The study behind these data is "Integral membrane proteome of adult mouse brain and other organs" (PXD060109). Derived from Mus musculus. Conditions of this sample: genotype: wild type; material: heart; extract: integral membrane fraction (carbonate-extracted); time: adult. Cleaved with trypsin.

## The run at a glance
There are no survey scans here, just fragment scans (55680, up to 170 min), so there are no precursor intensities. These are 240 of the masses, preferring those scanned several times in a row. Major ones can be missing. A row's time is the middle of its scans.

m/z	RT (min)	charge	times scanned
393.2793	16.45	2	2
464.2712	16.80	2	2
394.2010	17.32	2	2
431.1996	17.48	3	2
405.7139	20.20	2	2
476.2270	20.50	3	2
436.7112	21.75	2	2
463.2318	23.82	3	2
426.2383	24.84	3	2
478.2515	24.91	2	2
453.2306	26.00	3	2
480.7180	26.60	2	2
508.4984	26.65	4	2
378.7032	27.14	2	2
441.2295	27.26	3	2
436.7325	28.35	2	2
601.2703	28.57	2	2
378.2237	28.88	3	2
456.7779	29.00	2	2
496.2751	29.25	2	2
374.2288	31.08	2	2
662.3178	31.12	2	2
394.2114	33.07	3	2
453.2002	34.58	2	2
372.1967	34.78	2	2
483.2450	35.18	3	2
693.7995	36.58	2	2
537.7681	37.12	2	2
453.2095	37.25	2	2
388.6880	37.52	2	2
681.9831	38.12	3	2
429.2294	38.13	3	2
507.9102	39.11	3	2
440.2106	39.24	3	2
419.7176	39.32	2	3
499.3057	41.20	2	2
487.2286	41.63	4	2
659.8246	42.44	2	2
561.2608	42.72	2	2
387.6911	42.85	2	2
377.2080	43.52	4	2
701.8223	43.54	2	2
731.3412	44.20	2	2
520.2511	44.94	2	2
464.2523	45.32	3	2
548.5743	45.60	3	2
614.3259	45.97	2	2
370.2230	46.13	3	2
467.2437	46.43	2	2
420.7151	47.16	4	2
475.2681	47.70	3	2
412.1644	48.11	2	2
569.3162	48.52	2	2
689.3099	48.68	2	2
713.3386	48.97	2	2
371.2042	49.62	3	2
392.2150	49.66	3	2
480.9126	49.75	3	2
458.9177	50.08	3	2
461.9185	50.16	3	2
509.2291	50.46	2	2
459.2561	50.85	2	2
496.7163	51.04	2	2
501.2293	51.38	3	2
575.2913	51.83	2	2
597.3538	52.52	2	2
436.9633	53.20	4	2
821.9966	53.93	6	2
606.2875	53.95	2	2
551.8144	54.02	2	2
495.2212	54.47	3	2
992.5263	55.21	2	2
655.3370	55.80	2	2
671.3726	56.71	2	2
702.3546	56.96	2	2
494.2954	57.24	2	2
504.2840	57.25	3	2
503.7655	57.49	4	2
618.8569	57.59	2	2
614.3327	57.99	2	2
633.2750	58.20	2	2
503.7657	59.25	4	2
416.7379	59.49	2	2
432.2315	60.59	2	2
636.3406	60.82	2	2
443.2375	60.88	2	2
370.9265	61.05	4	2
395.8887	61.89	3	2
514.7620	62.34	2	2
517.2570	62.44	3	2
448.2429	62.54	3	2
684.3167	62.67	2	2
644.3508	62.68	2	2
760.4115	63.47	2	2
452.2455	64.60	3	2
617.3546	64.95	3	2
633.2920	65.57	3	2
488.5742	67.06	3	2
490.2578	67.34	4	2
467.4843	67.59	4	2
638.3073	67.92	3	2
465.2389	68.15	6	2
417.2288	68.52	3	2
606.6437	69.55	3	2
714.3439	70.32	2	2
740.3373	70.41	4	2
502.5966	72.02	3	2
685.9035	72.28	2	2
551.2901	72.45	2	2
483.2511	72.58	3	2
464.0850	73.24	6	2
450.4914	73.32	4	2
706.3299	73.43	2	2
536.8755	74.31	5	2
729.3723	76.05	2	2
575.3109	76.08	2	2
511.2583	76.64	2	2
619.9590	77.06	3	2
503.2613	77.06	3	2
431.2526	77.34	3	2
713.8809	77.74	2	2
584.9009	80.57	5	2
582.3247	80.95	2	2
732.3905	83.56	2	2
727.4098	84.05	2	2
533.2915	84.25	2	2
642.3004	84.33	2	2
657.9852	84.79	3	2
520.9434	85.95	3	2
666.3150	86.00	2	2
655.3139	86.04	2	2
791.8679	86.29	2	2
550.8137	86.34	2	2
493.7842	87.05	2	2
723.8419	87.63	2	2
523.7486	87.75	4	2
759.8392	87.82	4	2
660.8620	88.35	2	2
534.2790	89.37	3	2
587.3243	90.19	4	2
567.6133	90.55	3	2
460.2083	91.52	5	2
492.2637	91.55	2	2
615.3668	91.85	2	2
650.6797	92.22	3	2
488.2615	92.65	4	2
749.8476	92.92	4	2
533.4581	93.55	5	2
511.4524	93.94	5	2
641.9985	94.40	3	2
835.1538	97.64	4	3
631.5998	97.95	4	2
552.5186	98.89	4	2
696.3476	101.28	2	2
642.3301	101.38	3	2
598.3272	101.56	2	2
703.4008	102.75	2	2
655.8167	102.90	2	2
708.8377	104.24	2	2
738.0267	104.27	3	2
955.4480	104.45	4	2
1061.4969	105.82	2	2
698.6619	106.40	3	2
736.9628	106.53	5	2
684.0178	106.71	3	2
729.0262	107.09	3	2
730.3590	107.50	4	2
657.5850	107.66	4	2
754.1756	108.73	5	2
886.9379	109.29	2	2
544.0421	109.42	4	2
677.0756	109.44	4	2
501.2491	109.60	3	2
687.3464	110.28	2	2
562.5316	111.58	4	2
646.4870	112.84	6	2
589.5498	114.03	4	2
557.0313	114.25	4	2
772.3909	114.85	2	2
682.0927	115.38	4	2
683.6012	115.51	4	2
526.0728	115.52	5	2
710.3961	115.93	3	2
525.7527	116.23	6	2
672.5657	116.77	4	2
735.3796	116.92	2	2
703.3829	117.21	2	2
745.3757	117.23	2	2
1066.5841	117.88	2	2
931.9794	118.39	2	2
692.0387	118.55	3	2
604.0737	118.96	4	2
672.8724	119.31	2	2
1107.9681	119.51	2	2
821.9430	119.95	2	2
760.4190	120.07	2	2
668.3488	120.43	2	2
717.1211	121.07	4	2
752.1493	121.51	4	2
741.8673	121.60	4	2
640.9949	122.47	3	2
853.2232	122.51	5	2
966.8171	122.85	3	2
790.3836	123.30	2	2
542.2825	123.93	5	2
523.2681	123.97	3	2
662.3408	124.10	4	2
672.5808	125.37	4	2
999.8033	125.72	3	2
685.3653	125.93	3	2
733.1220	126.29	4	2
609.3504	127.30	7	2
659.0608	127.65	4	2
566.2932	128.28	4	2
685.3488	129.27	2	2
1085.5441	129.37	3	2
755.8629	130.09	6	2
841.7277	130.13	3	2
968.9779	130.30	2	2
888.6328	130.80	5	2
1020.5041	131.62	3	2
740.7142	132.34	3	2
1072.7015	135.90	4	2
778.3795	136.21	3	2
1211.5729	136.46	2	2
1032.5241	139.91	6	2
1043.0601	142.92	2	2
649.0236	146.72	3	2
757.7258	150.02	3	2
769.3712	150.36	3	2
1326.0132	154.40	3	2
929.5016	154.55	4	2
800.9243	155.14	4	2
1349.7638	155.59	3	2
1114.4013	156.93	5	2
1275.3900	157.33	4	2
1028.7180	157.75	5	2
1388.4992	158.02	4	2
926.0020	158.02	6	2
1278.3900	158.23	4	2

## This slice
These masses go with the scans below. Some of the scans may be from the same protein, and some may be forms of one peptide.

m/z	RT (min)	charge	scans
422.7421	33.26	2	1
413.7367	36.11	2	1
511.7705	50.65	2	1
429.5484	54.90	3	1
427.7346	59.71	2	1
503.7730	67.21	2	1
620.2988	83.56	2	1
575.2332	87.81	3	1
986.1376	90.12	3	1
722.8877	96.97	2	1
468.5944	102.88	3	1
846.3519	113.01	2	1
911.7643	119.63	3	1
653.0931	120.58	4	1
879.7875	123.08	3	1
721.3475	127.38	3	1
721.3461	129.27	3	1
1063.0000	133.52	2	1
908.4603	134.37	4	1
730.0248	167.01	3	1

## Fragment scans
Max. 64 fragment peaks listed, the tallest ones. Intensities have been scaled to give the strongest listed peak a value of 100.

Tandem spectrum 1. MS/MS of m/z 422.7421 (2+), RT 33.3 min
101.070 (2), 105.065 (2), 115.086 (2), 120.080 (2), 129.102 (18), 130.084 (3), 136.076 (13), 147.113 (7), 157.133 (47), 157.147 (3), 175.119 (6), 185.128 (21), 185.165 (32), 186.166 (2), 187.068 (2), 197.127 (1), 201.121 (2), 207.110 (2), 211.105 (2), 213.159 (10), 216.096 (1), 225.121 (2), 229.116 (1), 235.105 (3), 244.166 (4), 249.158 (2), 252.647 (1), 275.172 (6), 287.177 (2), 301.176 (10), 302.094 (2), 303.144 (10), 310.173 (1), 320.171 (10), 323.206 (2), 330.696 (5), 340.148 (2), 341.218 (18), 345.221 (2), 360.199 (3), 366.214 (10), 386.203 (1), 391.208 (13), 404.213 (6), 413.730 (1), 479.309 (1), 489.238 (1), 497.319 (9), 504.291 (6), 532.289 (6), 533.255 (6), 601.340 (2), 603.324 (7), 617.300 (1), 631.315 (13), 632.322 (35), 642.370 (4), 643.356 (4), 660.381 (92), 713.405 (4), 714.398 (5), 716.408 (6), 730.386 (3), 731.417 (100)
Ions assigned: 147.113 y1 | 275.172 y3 | 404.213 y4 | 533.255 y5 | 632.322 y6 | 213.159 b2 | 129.102 y1-18 | 130.084 y1-17 | 201.121 y2-17 | 386.203 y4-18 | 185.165 a2 | 186.166 a2 13C
Match: IVVEEGAK (probable, 85%); another sequence or form (outside chance, 15%)
Protein: Pyruvate dehydrogenase protein X component, mitochondrial (Pdhx, Q8BKZ9)
Probably co-isolated: LAYRPPK, charge 2, m/z 422.75; its peaks: 185.128 b2 | 244.166 y2 | 341.218 y3 | 497.319 y4 | 504.291 b4 | 601.340 b5 | 660.381 y5 | 731.417 y6

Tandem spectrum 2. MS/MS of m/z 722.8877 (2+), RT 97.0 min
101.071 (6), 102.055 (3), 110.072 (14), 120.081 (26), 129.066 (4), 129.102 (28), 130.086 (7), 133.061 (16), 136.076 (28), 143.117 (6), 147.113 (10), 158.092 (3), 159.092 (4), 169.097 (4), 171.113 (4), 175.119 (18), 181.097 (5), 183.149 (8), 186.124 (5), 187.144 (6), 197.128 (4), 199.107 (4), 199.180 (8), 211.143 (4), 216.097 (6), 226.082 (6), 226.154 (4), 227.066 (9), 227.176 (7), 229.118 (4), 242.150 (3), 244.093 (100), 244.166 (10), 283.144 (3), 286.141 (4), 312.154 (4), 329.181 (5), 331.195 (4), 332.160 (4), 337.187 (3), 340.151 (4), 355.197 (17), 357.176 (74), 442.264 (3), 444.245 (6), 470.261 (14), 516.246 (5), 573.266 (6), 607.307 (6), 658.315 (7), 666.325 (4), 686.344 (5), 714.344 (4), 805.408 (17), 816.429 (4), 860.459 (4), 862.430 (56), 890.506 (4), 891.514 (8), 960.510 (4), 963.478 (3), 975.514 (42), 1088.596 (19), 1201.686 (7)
Ions assigned: 147.113 y1 | 244.166 y2 | 444.245 y4 | 607.307 y5 | 805.408 y7 | 862.430 y8 | 975.514 y9 | 1088.596 y10 | 1201.686 y11 | 244.093 b2 | 357.176 b3 | 470.261 b4 | 129.102 y1-18 | 130.086 y1-17 | 226.154 y2-18 | 355.197 y3-18 | 226.082 b2-18 | 227.066 b2-17 | 340.151 b3-17 | 216.097 a2 | 329.181 a3 | 442.264 a4 | 143.117 int LG-28 | 171.113 int LG | 181.097 int PT-18 | 199.107 int PT | 199.180 int LL-28 | 227.176 int LL | 242.150 int QL | 101.071 imm. Q | 136.076 imm. Y
Match: DQLLLGPTYAT[Formyl]PK (probable, 90%)
Protein: Trifunctional enzyme subunit beta, mitochondrial (Hadhb, Q99JY0)

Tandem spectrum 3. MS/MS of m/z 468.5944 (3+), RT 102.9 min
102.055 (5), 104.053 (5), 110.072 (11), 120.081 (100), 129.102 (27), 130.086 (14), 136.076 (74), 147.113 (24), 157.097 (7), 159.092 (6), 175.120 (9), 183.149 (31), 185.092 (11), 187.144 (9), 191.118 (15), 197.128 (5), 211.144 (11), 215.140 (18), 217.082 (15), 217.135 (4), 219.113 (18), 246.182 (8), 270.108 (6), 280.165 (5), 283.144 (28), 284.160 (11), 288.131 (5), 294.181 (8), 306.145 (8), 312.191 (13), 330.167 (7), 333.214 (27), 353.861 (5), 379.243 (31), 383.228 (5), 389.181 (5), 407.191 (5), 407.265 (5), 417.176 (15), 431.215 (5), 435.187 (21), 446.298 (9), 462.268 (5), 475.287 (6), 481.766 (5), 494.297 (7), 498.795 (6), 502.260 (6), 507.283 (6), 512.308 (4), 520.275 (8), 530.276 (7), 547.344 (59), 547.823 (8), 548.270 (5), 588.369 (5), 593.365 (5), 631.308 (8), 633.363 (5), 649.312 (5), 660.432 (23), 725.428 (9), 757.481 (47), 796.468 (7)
Ions assigned: 147.113 y1 | 475.287 y4 | 588.369 y5 | 725.428 y6 | 796.468 y7 | 498.795 y9^2 | 129.102 y1-18 | 130.086 y1-17 | 283.144 a2 | 110.072 imm. H | 120.081 imm. F | 136.076 imm. Y
Match: YFPSLAHLTNLK (secure, 99%)
Protein: Leucine-rich repeat-containing protein 10 (Lrrc10, Q8K3W2)
Probably co-isolated: FASEITPITISVK, charge 3, m/z 469.27; its peaks: 219.113 b2 | 246.182 y2 | 306.145 b3 | 333.214 y3 | 435.187 b4 | 446.298 y4 | 547.344 y5 | 548.270 b5 | 660.432 y6 | 757.481 y7

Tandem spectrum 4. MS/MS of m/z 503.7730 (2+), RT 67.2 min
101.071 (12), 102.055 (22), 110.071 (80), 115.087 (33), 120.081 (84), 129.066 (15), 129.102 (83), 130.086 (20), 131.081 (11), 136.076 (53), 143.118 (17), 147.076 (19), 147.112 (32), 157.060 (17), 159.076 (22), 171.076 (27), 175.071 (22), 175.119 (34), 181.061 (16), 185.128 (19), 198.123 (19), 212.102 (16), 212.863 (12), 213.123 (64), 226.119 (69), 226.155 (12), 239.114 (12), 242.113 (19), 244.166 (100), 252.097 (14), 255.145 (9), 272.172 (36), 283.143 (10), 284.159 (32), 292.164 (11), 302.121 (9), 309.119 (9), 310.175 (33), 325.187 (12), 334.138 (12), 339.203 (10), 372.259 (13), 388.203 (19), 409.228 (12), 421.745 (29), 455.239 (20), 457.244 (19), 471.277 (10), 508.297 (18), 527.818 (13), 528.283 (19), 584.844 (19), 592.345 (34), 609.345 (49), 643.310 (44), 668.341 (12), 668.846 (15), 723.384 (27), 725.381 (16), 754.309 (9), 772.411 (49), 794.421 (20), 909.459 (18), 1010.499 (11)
Ions assigned: 147.112 y1 | 244.166 y2 | 372.259 y3 | 592.345 y5 | 723.384 y6 | 794.421 y7 | 213.123 b2 | 284.159 b3 | 129.102 y1-18 | 130.086 y1-17 | 226.155 y2-18 | 185.128 a2 | 136.076 imm. Y
Match: [Formyl]-ALAMGYKPK (favoured, 80%); another sequence or form (outside chance, 20%)
Protein: Trifunctional enzyme subunit beta, mitochondrial (Hadhb, Q99JY0), if the peptide is right

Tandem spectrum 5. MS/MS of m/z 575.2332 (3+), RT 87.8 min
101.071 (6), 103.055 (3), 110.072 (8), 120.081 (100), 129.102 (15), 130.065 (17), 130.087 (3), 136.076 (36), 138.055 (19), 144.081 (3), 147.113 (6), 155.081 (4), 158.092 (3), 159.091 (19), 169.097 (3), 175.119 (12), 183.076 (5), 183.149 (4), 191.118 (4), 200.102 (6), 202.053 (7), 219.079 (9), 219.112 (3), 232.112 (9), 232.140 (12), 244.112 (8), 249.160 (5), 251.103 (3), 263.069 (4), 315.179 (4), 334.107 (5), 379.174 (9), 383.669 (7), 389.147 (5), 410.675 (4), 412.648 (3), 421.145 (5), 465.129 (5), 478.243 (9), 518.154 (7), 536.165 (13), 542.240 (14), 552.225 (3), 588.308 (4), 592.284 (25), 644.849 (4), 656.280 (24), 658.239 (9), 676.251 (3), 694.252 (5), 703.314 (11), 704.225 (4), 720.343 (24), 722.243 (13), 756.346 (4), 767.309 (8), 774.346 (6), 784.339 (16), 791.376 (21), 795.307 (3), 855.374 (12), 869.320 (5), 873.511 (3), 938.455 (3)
Ions assigned: 175.119 y1 | 232.140 y2 | 379.174 y3 | 542.240 y4 | 656.280 y5 | 784.339 y6 | 855.374 y7 | 219.079 b2 | 334.107 b3 | 536.165 b5 | 722.243 b6 | 869.320 b7 | 158.092 y1-17 | 315.179 y3-64 | 478.243 y4-64 | 592.284 y5-64 | 720.343 y6-64 | 767.309 y6-17 | 791.376 y7-64 | 155.081 b2-64 | 518.154 b5-18 | 704.225 b6-18 | 694.252 a6 | 191.118 int FA-28 | 200.102 int AQ | 219.112 int FA | 263.069 int M[Oxidation]D | 389.147 int SDW | 465.129 int M[Oxidation]DSD | 101.071 imm. Q | 120.081 imm. F | 136.076 imm. Y | 159.091 imm. W
Match: AM[Oxidation]DSDWFAQNYM[Oxidation]GR (secure, 99%)
Protein: Trifunctional enzyme subunit beta, mitochondrial (Hadhb, Q99JY0)

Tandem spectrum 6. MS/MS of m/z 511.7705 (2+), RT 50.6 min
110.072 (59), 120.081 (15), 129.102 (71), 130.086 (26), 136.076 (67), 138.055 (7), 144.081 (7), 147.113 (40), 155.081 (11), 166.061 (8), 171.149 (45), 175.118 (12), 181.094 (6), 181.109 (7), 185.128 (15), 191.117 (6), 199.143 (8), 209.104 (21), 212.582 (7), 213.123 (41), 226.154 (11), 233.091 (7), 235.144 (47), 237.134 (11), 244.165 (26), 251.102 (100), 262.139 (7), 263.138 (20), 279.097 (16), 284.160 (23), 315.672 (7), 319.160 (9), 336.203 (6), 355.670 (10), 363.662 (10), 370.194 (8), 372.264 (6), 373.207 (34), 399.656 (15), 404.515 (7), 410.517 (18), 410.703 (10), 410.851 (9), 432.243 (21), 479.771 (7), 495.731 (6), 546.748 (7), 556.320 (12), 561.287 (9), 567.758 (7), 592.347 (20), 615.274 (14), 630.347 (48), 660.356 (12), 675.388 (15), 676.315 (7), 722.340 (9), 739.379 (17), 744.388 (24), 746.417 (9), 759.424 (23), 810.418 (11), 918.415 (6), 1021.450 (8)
Ions assigned: 147.113 y1 | 244.165 y2 | 372.264 y3 | 592.347 y5 | 739.379 y6 | 370.194 y6^2 | 810.418 y7 | 213.123 b2 | 284.160 b3 | 129.102 y1-18 | 130.086 y1-17 | 226.154 y2-18 | 746.417 y7-64 | 185.128 a2 | 479.771 p-64^2 | 136.076 imm. Y
Match: [Formyl]-ALAM[Oxidation]GYKPK (probable, 85%); another sequence or form (outside chance, 15%)
Protein: Trifunctional enzyme subunit beta, mitochondrial (Hadhb, Q99JY0)

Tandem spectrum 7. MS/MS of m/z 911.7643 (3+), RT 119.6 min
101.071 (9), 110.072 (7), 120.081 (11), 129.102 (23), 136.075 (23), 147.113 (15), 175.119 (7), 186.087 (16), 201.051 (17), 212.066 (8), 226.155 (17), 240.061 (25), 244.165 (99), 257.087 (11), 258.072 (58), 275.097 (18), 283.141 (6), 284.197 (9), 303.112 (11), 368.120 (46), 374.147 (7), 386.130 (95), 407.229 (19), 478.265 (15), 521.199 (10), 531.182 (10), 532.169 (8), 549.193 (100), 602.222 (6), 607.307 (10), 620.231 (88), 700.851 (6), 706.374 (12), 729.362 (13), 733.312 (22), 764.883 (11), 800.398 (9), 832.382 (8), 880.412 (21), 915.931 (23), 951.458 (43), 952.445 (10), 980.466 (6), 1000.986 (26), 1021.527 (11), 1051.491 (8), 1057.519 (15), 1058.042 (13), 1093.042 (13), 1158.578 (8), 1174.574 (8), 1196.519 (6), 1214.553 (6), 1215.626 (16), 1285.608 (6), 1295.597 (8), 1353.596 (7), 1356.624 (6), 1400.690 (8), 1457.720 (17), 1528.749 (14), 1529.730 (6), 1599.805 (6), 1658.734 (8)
Ions assigned: 147.113 y1 | 244.165 y2 | 407.229 y3 | 478.265 y4 | 607.307 y5 | 706.374 y6 | 1021.527 y9 | 1215.626 y11 | 1400.690 y13 | 700.851 y13^2 | 1457.720 y14 | 729.362 y14^2 | 1528.749 y15 | 764.883 y15^2 | 1599.805 y16 | 800.398 y16^2 | 880.412 y17^2 | 915.931 y18^2 | 951.458 y19^2 | 1000.986 y20^2 | 1057.519 y21^2 | 1093.042 y22^2 | 1174.574 y23^2 | 201.051 b2 | 258.072 b3 | 386.130 b4 | 549.193 b5 | 620.231 b6 | 733.312 b7 | 832.382 b8 | 129.102 y1-18 | 226.155 y2-18 | 240.061 b3-18 | 368.120 b4-18 | 531.182 b5-18 | 532.169 b5-17 | 602.222 b6-18 | 521.199 a5 | 186.087 int GQ | 284.197 int ALV | 303.112 int AAC[Carbamidomethyl] | 374.147 int AAC[Carbamidomethyl]A | 101.071 imm. Q | 110.072 imm. H | 136.075 imm. Y
Match: [Formyl]-DGGQYALVAAC[Carbamidomethyl]AAGGQGHAMIVEAYPK (probable, 90%)
Protein: Trifunctional enzyme subunit beta, mitochondrial (Hadhb, Q99JY0)

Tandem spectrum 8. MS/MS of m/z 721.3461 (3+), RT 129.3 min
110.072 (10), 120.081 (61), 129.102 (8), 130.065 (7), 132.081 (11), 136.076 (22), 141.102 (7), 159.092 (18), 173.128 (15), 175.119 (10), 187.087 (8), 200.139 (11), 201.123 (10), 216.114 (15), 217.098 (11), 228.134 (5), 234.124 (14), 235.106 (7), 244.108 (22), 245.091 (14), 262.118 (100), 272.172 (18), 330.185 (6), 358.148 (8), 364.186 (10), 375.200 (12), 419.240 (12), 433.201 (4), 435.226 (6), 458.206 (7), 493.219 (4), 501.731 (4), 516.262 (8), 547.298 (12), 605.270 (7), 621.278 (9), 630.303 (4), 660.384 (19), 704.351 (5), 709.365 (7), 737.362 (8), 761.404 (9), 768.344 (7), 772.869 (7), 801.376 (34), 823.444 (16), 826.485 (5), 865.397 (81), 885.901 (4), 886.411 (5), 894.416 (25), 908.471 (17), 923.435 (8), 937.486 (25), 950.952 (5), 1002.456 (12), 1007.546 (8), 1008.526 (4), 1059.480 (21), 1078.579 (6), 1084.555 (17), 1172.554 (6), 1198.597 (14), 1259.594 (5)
Ions assigned: 175.119 y1 | 493.219 y4 | 621.278 y6 | 768.344 y7 | 865.397 y8 | 433.201 y8^2 | 1002.456 y9 | 501.731 y9^2 | 1059.480 y10 | 1172.554 y11 | 1259.594 y12 | 630.303 y12^2 | 772.869 y15^2 | 801.376 y16^2 | 894.416 y17^2 | 950.952 y18^2 | 262.118 b2 | 375.200 b3 | 885.901 y17-17^2 | 244.108 b2-18 | 245.091 b2-17 | 886.411 b8-17 | 234.124 a2 | 173.128 int LS-28 | 200.139 int NI-28 | 201.123 int LS | 228.134 int NI | 110.072 imm. H | 120.081 imm. F | 159.092 imm. W
Match: FNIWGGS[Formyl]LSLGHPFGATGC[Carbamidomethyl]R (probable, 85%); another sequence or form (outside chance, 15%)
Protein: Trifunctional enzyme subunit beta, mitochondrial (Hadhb, Q99JY0)

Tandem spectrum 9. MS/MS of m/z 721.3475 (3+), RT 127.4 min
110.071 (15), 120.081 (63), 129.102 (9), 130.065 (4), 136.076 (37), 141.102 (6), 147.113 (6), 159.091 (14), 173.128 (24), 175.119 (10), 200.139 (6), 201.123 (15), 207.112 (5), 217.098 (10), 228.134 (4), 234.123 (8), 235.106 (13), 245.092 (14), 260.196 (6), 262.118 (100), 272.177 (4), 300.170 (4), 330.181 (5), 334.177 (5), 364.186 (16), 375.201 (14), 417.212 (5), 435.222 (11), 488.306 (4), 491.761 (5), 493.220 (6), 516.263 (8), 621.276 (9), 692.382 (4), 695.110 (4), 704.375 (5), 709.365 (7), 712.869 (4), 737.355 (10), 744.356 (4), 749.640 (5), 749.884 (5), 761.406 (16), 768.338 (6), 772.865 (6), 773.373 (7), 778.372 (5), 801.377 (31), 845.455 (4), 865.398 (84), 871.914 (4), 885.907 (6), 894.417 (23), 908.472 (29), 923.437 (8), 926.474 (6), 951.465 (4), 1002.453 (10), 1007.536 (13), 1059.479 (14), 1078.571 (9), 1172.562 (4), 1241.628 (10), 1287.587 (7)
Same precursor as scan 8, but 2 min earlier. A modification may sit on another residue here, which would move the fragments between the two sites. Shared peaks include that scan's y7, y8, y9, y10, y11, y15^2, y16^2 and y17^2.
Ions assigned: 175.119 y1 | 493.220 y4 | 621.276 y6 | 768.338 y7 | 865.398 y8 | 1002.453 y9 | 1059.479 y10 | 1172.562 y11 | 1287.587 y12 | 744.356 y14^2 | 772.865 y15^2 | 801.377 y16^2 | 894.417 y17^2 | 262.118 b2 | 375.201 b3 | 885.907 y17-17^2 | 245.092 b2-17 | 234.123 a2 | 173.128 int SL-28 | 200.139 int NI-28 | 201.123 int SL | 228.134 int NI | 272.177 int IW-28 | 300.170 int IW | 110.071 imm. H | 120.081 imm. F | 159.091 imm. W | 773.373 y15^2 13C
Match: FNIWGGSLS[Formyl]LGHPFGATGC[Carbamidomethyl]R (probable, 85%); another sequence or form (outside chance, 15%)
Protein: Trifunctional enzyme subunit beta, mitochondrial (Hadhb, Q99JY0)

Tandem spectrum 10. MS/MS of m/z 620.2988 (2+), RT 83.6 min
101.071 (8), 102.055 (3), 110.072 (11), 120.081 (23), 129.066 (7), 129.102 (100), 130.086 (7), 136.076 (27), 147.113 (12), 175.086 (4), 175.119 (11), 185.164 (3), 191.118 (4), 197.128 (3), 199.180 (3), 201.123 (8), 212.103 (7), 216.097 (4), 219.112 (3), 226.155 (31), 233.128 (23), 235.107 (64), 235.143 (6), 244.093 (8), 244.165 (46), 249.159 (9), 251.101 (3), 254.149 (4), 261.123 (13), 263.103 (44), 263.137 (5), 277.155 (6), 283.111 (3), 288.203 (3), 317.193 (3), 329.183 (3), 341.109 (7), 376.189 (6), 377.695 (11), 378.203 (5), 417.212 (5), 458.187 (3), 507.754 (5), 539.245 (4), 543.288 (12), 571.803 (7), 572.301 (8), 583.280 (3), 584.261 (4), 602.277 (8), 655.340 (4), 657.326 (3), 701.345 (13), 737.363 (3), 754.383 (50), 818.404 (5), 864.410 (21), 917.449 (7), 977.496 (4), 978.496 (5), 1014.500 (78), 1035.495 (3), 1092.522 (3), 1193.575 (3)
Ions assigned: 147.113 y1 | 244.165 y2 | 602.277 y5 | 701.345 y6 | 864.410 y7 | 977.496 y8 | 263.103 b2 | 376.189 b3 | 539.245 b4 | 129.102 y1-18 | 130.086 y1-17 | 226.155 y2-18 | 584.261 y5-18 | 235.107 a2 | 458.187 int VS[Formyl]QD | 101.071 imm. Q | 120.081 imm. F | 136.076 imm. Y | 978.496 y8 13C
Match: DFIYVS[Formyl]QDPK (probable, 85%); another sequence or form (outside chance, 15%)
Protein: Trifunctional enzyme subunit beta, mitochondrial (Hadhb, Q99JY0)

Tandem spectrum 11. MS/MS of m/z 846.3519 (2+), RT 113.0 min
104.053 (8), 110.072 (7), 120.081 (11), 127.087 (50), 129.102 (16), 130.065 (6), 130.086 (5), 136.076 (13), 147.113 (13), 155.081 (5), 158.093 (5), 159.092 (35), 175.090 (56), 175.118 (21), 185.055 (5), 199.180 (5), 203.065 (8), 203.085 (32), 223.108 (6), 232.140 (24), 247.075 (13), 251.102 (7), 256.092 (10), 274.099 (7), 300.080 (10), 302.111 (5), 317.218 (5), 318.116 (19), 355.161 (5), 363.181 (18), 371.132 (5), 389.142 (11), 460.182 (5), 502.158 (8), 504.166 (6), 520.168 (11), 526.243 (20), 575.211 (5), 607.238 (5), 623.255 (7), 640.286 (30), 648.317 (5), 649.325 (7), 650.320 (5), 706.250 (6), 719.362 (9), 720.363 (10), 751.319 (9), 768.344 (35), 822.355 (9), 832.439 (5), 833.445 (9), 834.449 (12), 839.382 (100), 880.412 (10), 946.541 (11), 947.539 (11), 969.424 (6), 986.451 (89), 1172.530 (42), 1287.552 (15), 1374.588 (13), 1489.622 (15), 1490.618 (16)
Ions assigned: 175.118 y1 | 232.140 y2 | 363.181 y3 | 526.243 y4 | 640.286 y5 | 768.344 y6 | 839.382 y7 | 986.451 y8 | 1172.530 y9 | 1287.552 y10 | 1374.588 y11 | 1489.622 y12 | 203.085 b2 | 318.116 b3 | 520.168 b5 | 706.250 b6 | 158.093 y1-17 | 623.255 y5-17 | 751.319 y6-17 | 822.355 y7-17 | 969.424 y8-17 | 502.158 b5-18 | 175.090 a2 | 185.055 int DS-18 | 203.065 int DS | 247.075 int MD | 302.111 int DW | 371.132 int SDW-18 | 389.142 int SDW | 104.053 imm. M | 120.081 imm. F | 136.076 imm. Y | 159.092 imm. W | 1490.618 y12 13C
Match: AMDSDWFAQNYMGR (secure, 99%)
Protein: Trifunctional enzyme subunit beta, mitochondrial (Hadhb, Q99JY0)

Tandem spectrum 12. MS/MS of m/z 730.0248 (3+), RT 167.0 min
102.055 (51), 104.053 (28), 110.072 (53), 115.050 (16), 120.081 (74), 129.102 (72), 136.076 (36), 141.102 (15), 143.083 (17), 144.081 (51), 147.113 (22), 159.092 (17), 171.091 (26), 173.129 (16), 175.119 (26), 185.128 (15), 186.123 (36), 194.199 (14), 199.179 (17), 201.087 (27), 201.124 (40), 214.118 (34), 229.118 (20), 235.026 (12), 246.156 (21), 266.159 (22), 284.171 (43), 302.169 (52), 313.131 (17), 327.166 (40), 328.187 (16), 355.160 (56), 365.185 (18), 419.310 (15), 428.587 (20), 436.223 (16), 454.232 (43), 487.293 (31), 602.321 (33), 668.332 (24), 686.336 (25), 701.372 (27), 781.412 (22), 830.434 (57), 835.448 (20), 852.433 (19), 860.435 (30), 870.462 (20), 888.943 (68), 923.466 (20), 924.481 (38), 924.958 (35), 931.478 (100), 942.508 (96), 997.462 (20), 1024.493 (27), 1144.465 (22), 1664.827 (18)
Ions assigned: no ion series assigned
Match: unknown

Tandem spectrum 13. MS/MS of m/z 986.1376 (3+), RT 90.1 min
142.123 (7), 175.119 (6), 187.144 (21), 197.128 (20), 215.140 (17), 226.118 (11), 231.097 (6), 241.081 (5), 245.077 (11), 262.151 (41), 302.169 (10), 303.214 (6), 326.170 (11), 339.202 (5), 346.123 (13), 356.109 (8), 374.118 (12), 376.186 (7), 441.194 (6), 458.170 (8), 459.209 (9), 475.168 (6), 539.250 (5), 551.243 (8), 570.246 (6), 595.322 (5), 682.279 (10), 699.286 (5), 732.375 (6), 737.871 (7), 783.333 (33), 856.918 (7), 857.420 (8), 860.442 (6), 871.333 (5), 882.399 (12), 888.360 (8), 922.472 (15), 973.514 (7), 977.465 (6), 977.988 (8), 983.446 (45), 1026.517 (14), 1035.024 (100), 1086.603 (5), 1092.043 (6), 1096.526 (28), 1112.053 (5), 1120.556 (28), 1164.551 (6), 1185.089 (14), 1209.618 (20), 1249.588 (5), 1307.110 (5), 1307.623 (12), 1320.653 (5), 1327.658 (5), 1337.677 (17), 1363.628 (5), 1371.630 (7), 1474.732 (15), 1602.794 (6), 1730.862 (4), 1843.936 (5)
Ions assigned: 175.119 y1 | 262.151 y2 | 551.243 y5 | 682.279 y6 | 783.333 y7 | 882.399 y8 | 983.446 y9 | 1096.526 y10 | 1209.618 y11 | 1337.677 y12 | 1474.732 y13 | 737.871 y13^2 | 1602.794 y14 | 1730.862 y15 | 1843.936 y16 | 922.472 y16^2 | 1035.024 y18^2 | 1092.043 y19^2 | 1120.556 y20^2 | 1185.089 y21^2 | 1249.588 y22^2 | 1307.110 y23^2 | 1371.630 y24^2 | 215.140 b2 | 459.209 b4 | 888.360 b8 | 1320.653 y12-17 | 856.918 y15-18^2 | 857.420 y15-17^2 | 977.988 y17-17^2 | 1026.517 y18-17^2 | 1112.053 y20-17^2 | 197.128 b2-18 | 326.170 b3-18 | 441.194 b4-18 | 570.246 b5-18 | 699.286 b6-18 | 871.333 b8-17 | 187.144 a2 | 226.118 int PQ | 231.097 int TE | 245.077 int ED | 302.169 int TVT | 339.202 int PQL | 346.123 int TED | 356.109 int EDE-18 | 374.118 int EDE | 475.168 int TEDE | 595.322 int PQLQQ | 732.375 int PQLQQH
Match: LTEDEEGNPQLQQHQLITVTMSSDSR (secure, 99%)
Protein: Pyruvate dehydrogenase protein X component, mitochondrial (Pdhx, Q8BKZ9)

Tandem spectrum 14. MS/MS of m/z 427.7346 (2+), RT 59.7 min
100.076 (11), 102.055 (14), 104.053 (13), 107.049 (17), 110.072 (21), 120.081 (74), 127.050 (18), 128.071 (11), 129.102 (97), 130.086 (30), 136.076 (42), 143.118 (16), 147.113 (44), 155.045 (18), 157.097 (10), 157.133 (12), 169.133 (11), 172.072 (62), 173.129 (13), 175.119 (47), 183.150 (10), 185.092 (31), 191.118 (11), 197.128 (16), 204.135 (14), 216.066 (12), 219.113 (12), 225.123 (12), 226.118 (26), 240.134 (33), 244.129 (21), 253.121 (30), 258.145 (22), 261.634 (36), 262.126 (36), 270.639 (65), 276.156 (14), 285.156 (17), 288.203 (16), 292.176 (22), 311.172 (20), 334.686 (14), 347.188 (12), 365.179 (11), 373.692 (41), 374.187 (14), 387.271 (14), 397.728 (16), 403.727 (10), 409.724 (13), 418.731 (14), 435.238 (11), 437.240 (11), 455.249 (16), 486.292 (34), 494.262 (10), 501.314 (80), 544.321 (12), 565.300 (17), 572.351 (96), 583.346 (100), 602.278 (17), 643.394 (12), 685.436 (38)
Ions assigned: 147.113 y1 | 276.156 y2 | 486.292 y4 | 583.346 y5 | 292.176 y5^2 | 128.071 b1 | 185.092 b2 | 129.102 y1-18 | 130.086 y1-17 | 258.145 y2-18 | 100.076 a1 | 157.097 a2 | 244.129 a3 | 418.731 p-18^2 | 437.240 int PPLE | 102.055 imm. E
Match: [Formyl]-VGSPPLEK (favoured, 75%); VGS[Formyl]PPLEK (outside chance, 10%); another sequence or form (outside chance, 15%)
Protein: Trifunctional enzyme subunit beta, mitochondrial (Hadhb, Q99JY0)

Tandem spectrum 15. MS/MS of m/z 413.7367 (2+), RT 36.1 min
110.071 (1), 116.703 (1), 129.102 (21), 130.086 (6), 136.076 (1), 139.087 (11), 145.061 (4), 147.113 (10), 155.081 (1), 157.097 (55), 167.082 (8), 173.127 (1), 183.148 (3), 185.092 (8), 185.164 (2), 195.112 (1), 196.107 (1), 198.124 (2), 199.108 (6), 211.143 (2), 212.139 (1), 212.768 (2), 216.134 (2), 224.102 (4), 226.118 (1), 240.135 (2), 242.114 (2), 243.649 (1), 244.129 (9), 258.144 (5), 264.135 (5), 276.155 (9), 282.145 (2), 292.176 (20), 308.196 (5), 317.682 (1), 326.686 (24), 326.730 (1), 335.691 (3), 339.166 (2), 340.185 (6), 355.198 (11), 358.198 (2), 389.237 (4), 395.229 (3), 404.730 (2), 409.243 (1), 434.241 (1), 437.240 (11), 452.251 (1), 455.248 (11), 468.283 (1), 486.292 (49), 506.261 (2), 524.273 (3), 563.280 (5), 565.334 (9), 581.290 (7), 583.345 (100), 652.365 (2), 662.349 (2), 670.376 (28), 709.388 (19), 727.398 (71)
Ions assigned: 147.113 y1 | 276.155 y2 | 389.237 y3 | 486.292 y4 | 243.649 y4^2 | 583.345 y5 | 292.176 y5^2 | 670.376 y6 | 335.691 y6^2 | 727.398 y7 | 157.097 b2 | 244.129 b3 | 130.086 y1-17 | 258.144 y2-18 | 468.283 y4-18 | 565.334 y5-18 | 652.365 y6-18 | 326.686 y6-18^2 | 709.388 y7-18 | 355.198 y7-18^2 | 139.087 b2-18 | 226.118 b3-18 | 662.349 b7-18 | 129.102 a2 | 216.134 a3 | 404.730 p-18^2 | 145.061 int GS | 167.082 int SP-18 | 183.148 int PL-28 | 185.092 int SP | 195.112 int PP | 211.143 int PL | 224.102 int GSP-18 | 242.114 int GSP | 264.135 int SPP-18 | 282.145 int SPP | 308.196 int PPL | 339.166 int GSPP | 340.185 int PLE | 395.229 int SPPL | 437.240 int PPLE
Match: VGSPPLEK (secure, 99%)
Protein: Trifunctional enzyme subunit beta, mitochondrial (Hadhb, Q99JY0)

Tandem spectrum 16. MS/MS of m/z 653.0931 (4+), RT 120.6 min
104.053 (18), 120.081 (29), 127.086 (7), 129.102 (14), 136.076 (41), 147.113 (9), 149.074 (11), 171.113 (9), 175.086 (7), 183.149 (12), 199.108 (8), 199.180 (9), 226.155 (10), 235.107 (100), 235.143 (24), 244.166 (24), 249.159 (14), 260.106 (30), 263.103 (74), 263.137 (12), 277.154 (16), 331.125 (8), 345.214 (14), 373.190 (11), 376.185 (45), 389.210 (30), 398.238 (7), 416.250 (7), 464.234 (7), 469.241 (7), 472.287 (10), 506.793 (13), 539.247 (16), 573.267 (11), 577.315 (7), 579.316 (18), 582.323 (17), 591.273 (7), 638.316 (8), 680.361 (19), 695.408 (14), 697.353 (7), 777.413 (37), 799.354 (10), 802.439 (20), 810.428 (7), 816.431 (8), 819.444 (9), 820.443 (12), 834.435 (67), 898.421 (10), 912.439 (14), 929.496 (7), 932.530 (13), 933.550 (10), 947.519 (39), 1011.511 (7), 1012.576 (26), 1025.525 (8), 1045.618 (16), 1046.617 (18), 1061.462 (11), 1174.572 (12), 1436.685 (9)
Compared with scan 10, the neutral mass is about 1369.76 Da heavier. Shared peaks include scan 10's b2, b3, b4, y1 and y2.
Ions assigned: 147.113 y1 | 244.166 y2 | 345.214 y3 | 416.250 y4 | 579.316 y5 | 680.361 y6 | 777.413 y7 | 389.210 y7^2 | 834.435 y8 | 947.519 y9 | 263.103 b2 | 376.185 b3 | 539.247 b4 | 638.316 b5 | 129.102 y1-18 | 226.155 y2-18 | 398.238 y4-18 | 816.431 y8-18 | 235.107 a2 | 171.113 int LG | 199.108 int PT | 235.143 int YV-28 | 249.159 int IY-28 | 263.137 int YV | 277.154 int IY | 331.125 int SQD | 469.241 int QDPK | 582.323 int PKDQL | 695.408 int PKDQLL | 120.081 imm. F | 136.076 imm. Y
Match: DFIYVSQDPKDQLLLGPTYATPK (secure, 99%)
Protein: Trifunctional enzyme subunit beta, mitochondrial (Hadhb, Q99JY0)

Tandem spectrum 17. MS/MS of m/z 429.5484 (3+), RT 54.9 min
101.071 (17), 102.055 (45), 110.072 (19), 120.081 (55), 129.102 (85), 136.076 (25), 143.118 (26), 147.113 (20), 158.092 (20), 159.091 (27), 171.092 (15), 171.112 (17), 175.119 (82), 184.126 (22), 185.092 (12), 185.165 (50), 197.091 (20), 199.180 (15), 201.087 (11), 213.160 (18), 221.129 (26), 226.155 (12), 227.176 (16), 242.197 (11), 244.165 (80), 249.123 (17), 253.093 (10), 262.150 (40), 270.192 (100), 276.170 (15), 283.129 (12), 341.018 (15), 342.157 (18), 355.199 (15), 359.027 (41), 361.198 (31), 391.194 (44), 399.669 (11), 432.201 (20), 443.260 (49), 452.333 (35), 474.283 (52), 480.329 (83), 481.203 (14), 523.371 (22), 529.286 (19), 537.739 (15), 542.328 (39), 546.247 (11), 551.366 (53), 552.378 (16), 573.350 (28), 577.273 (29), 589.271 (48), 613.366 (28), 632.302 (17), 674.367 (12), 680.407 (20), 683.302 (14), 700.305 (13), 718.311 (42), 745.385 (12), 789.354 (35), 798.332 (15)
Ions assigned: 175.119 y1 | 432.201 y3 | 546.247 y4 | 683.302 y5 | 342.157 y5^2 | 798.332 y6 | 399.669 y6^2 | 481.203 y7^2 | 537.739 y8^2 | 213.160 b2 | 158.092 y1-17 | 185.165 a2 | 110.072 imm. H | 136.076 imm. Y
Match: LVIYDHNPC[Carbamidomethyl]R (secure, 99%)
Protein: Leucine-rich repeat-containing protein 10 (Lrrc10, Q8K3W2)

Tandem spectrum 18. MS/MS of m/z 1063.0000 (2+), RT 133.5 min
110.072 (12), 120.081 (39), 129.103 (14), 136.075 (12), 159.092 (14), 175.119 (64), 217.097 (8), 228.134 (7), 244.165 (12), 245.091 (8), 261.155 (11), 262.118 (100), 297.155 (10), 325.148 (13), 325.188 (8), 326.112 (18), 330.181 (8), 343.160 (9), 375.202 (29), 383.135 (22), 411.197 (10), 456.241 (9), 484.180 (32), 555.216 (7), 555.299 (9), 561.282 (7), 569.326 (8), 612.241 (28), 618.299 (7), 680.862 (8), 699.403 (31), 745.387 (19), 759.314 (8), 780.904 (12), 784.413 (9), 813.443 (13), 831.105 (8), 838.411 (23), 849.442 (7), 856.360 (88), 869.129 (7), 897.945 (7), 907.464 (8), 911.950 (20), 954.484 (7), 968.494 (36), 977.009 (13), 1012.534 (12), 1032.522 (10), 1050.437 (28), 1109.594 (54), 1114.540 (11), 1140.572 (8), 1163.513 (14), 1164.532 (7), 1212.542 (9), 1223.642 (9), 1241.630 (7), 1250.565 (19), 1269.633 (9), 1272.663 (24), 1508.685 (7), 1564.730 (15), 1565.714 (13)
Compared with scan 8, this peptide measures about 37.03 Da lighter. Shared peaks include that scan's b2, b3 and y1.
Ions assigned: 175.119 y1 | 326.112 y2 | 383.135 y3 | 484.180 y4 | 555.216 y5 | 612.241 y6 | 759.314 y7 | 856.360 y8 | 1050.437 y10 | 1163.513 y11 | 1250.565 y12 | 1564.730 y16 | 262.118 b2 | 375.202 b3 | 561.282 b4 | 618.299 b5 | 1269.633 b12 | 245.091 b2-17 | 228.134 int NI | 110.072 imm. H | 120.081 imm. F | 159.092 imm. W
Match: FNIWGGSLSLGHPFGATGC[Trioxidation]R (probable, 90%)
Protein: Trifunctional enzyme subunit beta, mitochondrial (Hadhb, Q99JY0)

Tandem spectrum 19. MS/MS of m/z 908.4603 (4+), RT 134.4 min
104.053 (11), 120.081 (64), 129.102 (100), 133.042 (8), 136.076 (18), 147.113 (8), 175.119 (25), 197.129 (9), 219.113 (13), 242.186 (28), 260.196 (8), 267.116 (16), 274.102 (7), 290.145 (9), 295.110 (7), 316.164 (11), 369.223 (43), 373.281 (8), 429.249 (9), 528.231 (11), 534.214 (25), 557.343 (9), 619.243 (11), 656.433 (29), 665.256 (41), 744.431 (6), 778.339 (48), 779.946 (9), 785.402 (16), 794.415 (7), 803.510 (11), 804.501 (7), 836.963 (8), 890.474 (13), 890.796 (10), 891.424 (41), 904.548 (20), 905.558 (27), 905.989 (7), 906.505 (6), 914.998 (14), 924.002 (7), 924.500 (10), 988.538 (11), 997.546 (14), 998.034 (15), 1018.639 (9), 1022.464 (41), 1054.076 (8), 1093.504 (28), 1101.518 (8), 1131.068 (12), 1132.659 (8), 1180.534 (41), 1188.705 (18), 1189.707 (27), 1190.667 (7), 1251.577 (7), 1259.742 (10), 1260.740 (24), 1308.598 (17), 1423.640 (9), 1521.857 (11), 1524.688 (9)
Ions assigned: 175.119 y1 | 290.145 y2 | 534.214 y4 | 665.256 y5 | 778.339 y6 | 891.424 y7 | 1022.464 y8 | 1093.504 y9 | 1180.534 y10 | 1251.577 y11 | 1308.598 y12 | 1423.640 y13 | 1524.688 y14 | 242.186 b2 | 557.343 b5 | 744.431 b14^2 | 779.946 b15^2 | 836.963 b16^2 | 924.002 b18^2 | 997.546 b19^2 | 1054.076 b20^2 | 197.129 b4-17^2 | 914.998 b18-18^2 | 988.538 b19-18^2 | 219.113 int AF | 274.102 int TDG | 316.164 int PAF | 429.249 int PAFI | 104.053 imm. M | 120.081 imm. F | 136.076 imm. Y | 924.500 b18^2 13C
Match: LKPAFIKPYGTVTAANSSFLTDGASAMLIMS[Formyl]EDR (probable, 85%); another sequence or form (outside chance, 15%)
Protein: Trifunctional enzyme subunit beta, mitochondrial (Hadhb, Q99JY0)

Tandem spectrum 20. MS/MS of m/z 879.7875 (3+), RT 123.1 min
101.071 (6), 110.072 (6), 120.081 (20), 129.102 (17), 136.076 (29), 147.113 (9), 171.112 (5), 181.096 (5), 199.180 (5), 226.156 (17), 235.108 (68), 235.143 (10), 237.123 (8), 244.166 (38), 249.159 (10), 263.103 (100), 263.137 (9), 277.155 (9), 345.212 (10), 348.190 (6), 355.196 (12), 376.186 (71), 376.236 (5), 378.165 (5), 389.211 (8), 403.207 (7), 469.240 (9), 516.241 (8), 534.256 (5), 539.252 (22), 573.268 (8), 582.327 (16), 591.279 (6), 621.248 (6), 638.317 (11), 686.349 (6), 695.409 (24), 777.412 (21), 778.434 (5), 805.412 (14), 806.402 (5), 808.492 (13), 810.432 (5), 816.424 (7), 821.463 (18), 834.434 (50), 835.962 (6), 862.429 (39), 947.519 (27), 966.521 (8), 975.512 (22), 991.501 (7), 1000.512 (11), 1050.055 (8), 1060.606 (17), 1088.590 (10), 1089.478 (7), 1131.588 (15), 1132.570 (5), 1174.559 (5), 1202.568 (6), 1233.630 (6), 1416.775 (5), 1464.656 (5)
Against scan 16, this peptide measures about 28.00 Da heavier. The peaks in common include scan 16's b5, y1, y2, y3, y7, y7^2, y8 and y9.
Ions assigned: 147.113 y1 | 244.166 y2 | 345.212 y3 | 777.412 y7 | 389.211 y7^2 | 834.434 y8 | 947.519 y9 | 1060.606 y10 | 1416.775 y13 | 821.463 y15^2 | 1000.512 y18^2 | 1050.055 y19^2 | 1131.588 y20^2 | 263.103 b2 | 376.186 b3 | 539.252 b4 | 638.317 b5 | 1464.656 b12 | 129.102 y1-18 | 226.156 y2-18 | 816.424 y8-18 | 235.108 a2 | 348.190 a3 | 171.112 int LG | 235.143 int YV-28 | 249.159 int IY-28 | 263.137 int YV | 277.155 int IY | 378.165 int YVS[Formyl] | 469.240 int QDPK | 534.256 int PTYAT | 582.327 int PKDQL | 695.409 int PKDQLL | 101.071 imm. Q | 120.081 imm. F | 136.076 imm. Y
Match: DFIYVS[Formyl]QDPKDQLLLGPTYATPK (probable, 85%); another sequence or form (outside chance, 15%)
Protein: Trifunctional enzyme subunit beta, mitochondrial (Hadhb, Q99JY0)

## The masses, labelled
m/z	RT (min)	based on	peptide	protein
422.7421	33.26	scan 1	IVVEEGAK	Pdhx
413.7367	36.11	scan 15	VGSPPLEK	Hadhb
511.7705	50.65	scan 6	[Formyl]-ALAM[Oxidation]GYKPK	Hadhb
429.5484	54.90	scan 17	LVIYDHNPC[Carbamidomethyl]R	Lrrc10
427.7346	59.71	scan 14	[Formyl]-VGSPPLEK (site uncertain)	Hadhb
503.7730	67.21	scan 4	[Formyl]-ALAMGYKPK (uncertain)	Hadhb, if the peptide is right
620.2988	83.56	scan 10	DFIYVS[Formyl]QDPK	Hadhb
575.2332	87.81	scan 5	AM[Oxidation]DSDWFAQNYM[Oxidation]GR	Hadhb
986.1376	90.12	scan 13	LTEDEEGNPQLQQHQLITVTMSSDSR	Pdhx
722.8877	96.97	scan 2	DQLLLGPTYAT[Formyl]PK	Hadhb
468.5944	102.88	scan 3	YFPSLAHLTNLK	Lrrc10
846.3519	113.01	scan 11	AMDSDWFAQNYMGR	Hadhb
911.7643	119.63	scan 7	[Formyl]-DGGQYALVAAC[Carbamidomethyl]AAGGQGHAMIVEAYPK	Hadhb
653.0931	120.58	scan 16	DFIYVSQDPKDQLLLGPTYATPK	Hadhb
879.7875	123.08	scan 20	DFIYVS[Formyl]QDPKDQLLLGPTYATPK	Hadhb
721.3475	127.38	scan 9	FNIWGGSLS[Formyl]LGHPFGATGC[Carbamidomethyl]R	Hadhb
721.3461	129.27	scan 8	FNIWGGS[Formyl]LSLGHPFGATGC[Carbamidomethyl]R	Hadhb
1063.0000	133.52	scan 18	FNIWGGSLSLGHPFGATGC[Trioxidation]R	Hadhb
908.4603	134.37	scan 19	LKPAFIKPYGTVTAANSSFLTDGASAMLIMS[Formyl]EDR	Hadhb
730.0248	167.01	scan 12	not assigned	-

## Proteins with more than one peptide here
- Scans 1 and 13: 2 peptides of Pyruvate dehydrogenase protein X component, mitochondrial (Pdhx, Q8BKZ9). These scans cover residues 113-120 and 451-476 of its 501 residues.
- Scans 2, 5, 6, 7, 8, 9, 10, 11, 14, 15, 16, 18, 19 and 20: 9 peptides of Trifunctional enzyme subunit beta, mitochondrial (Hadhb, Q99JY0). These scans cover residues 293-335, 340-362, 393-406, 410-437 and 449-475 of its 475 residues. Scan 4 may belong here too.
- Scans 3 and 17: 2 peptides of Leucine-rich repeat-containing protein 10 (Lrrc10, Q8K3W2). These scans cover residues 204-225 of its 274 residues.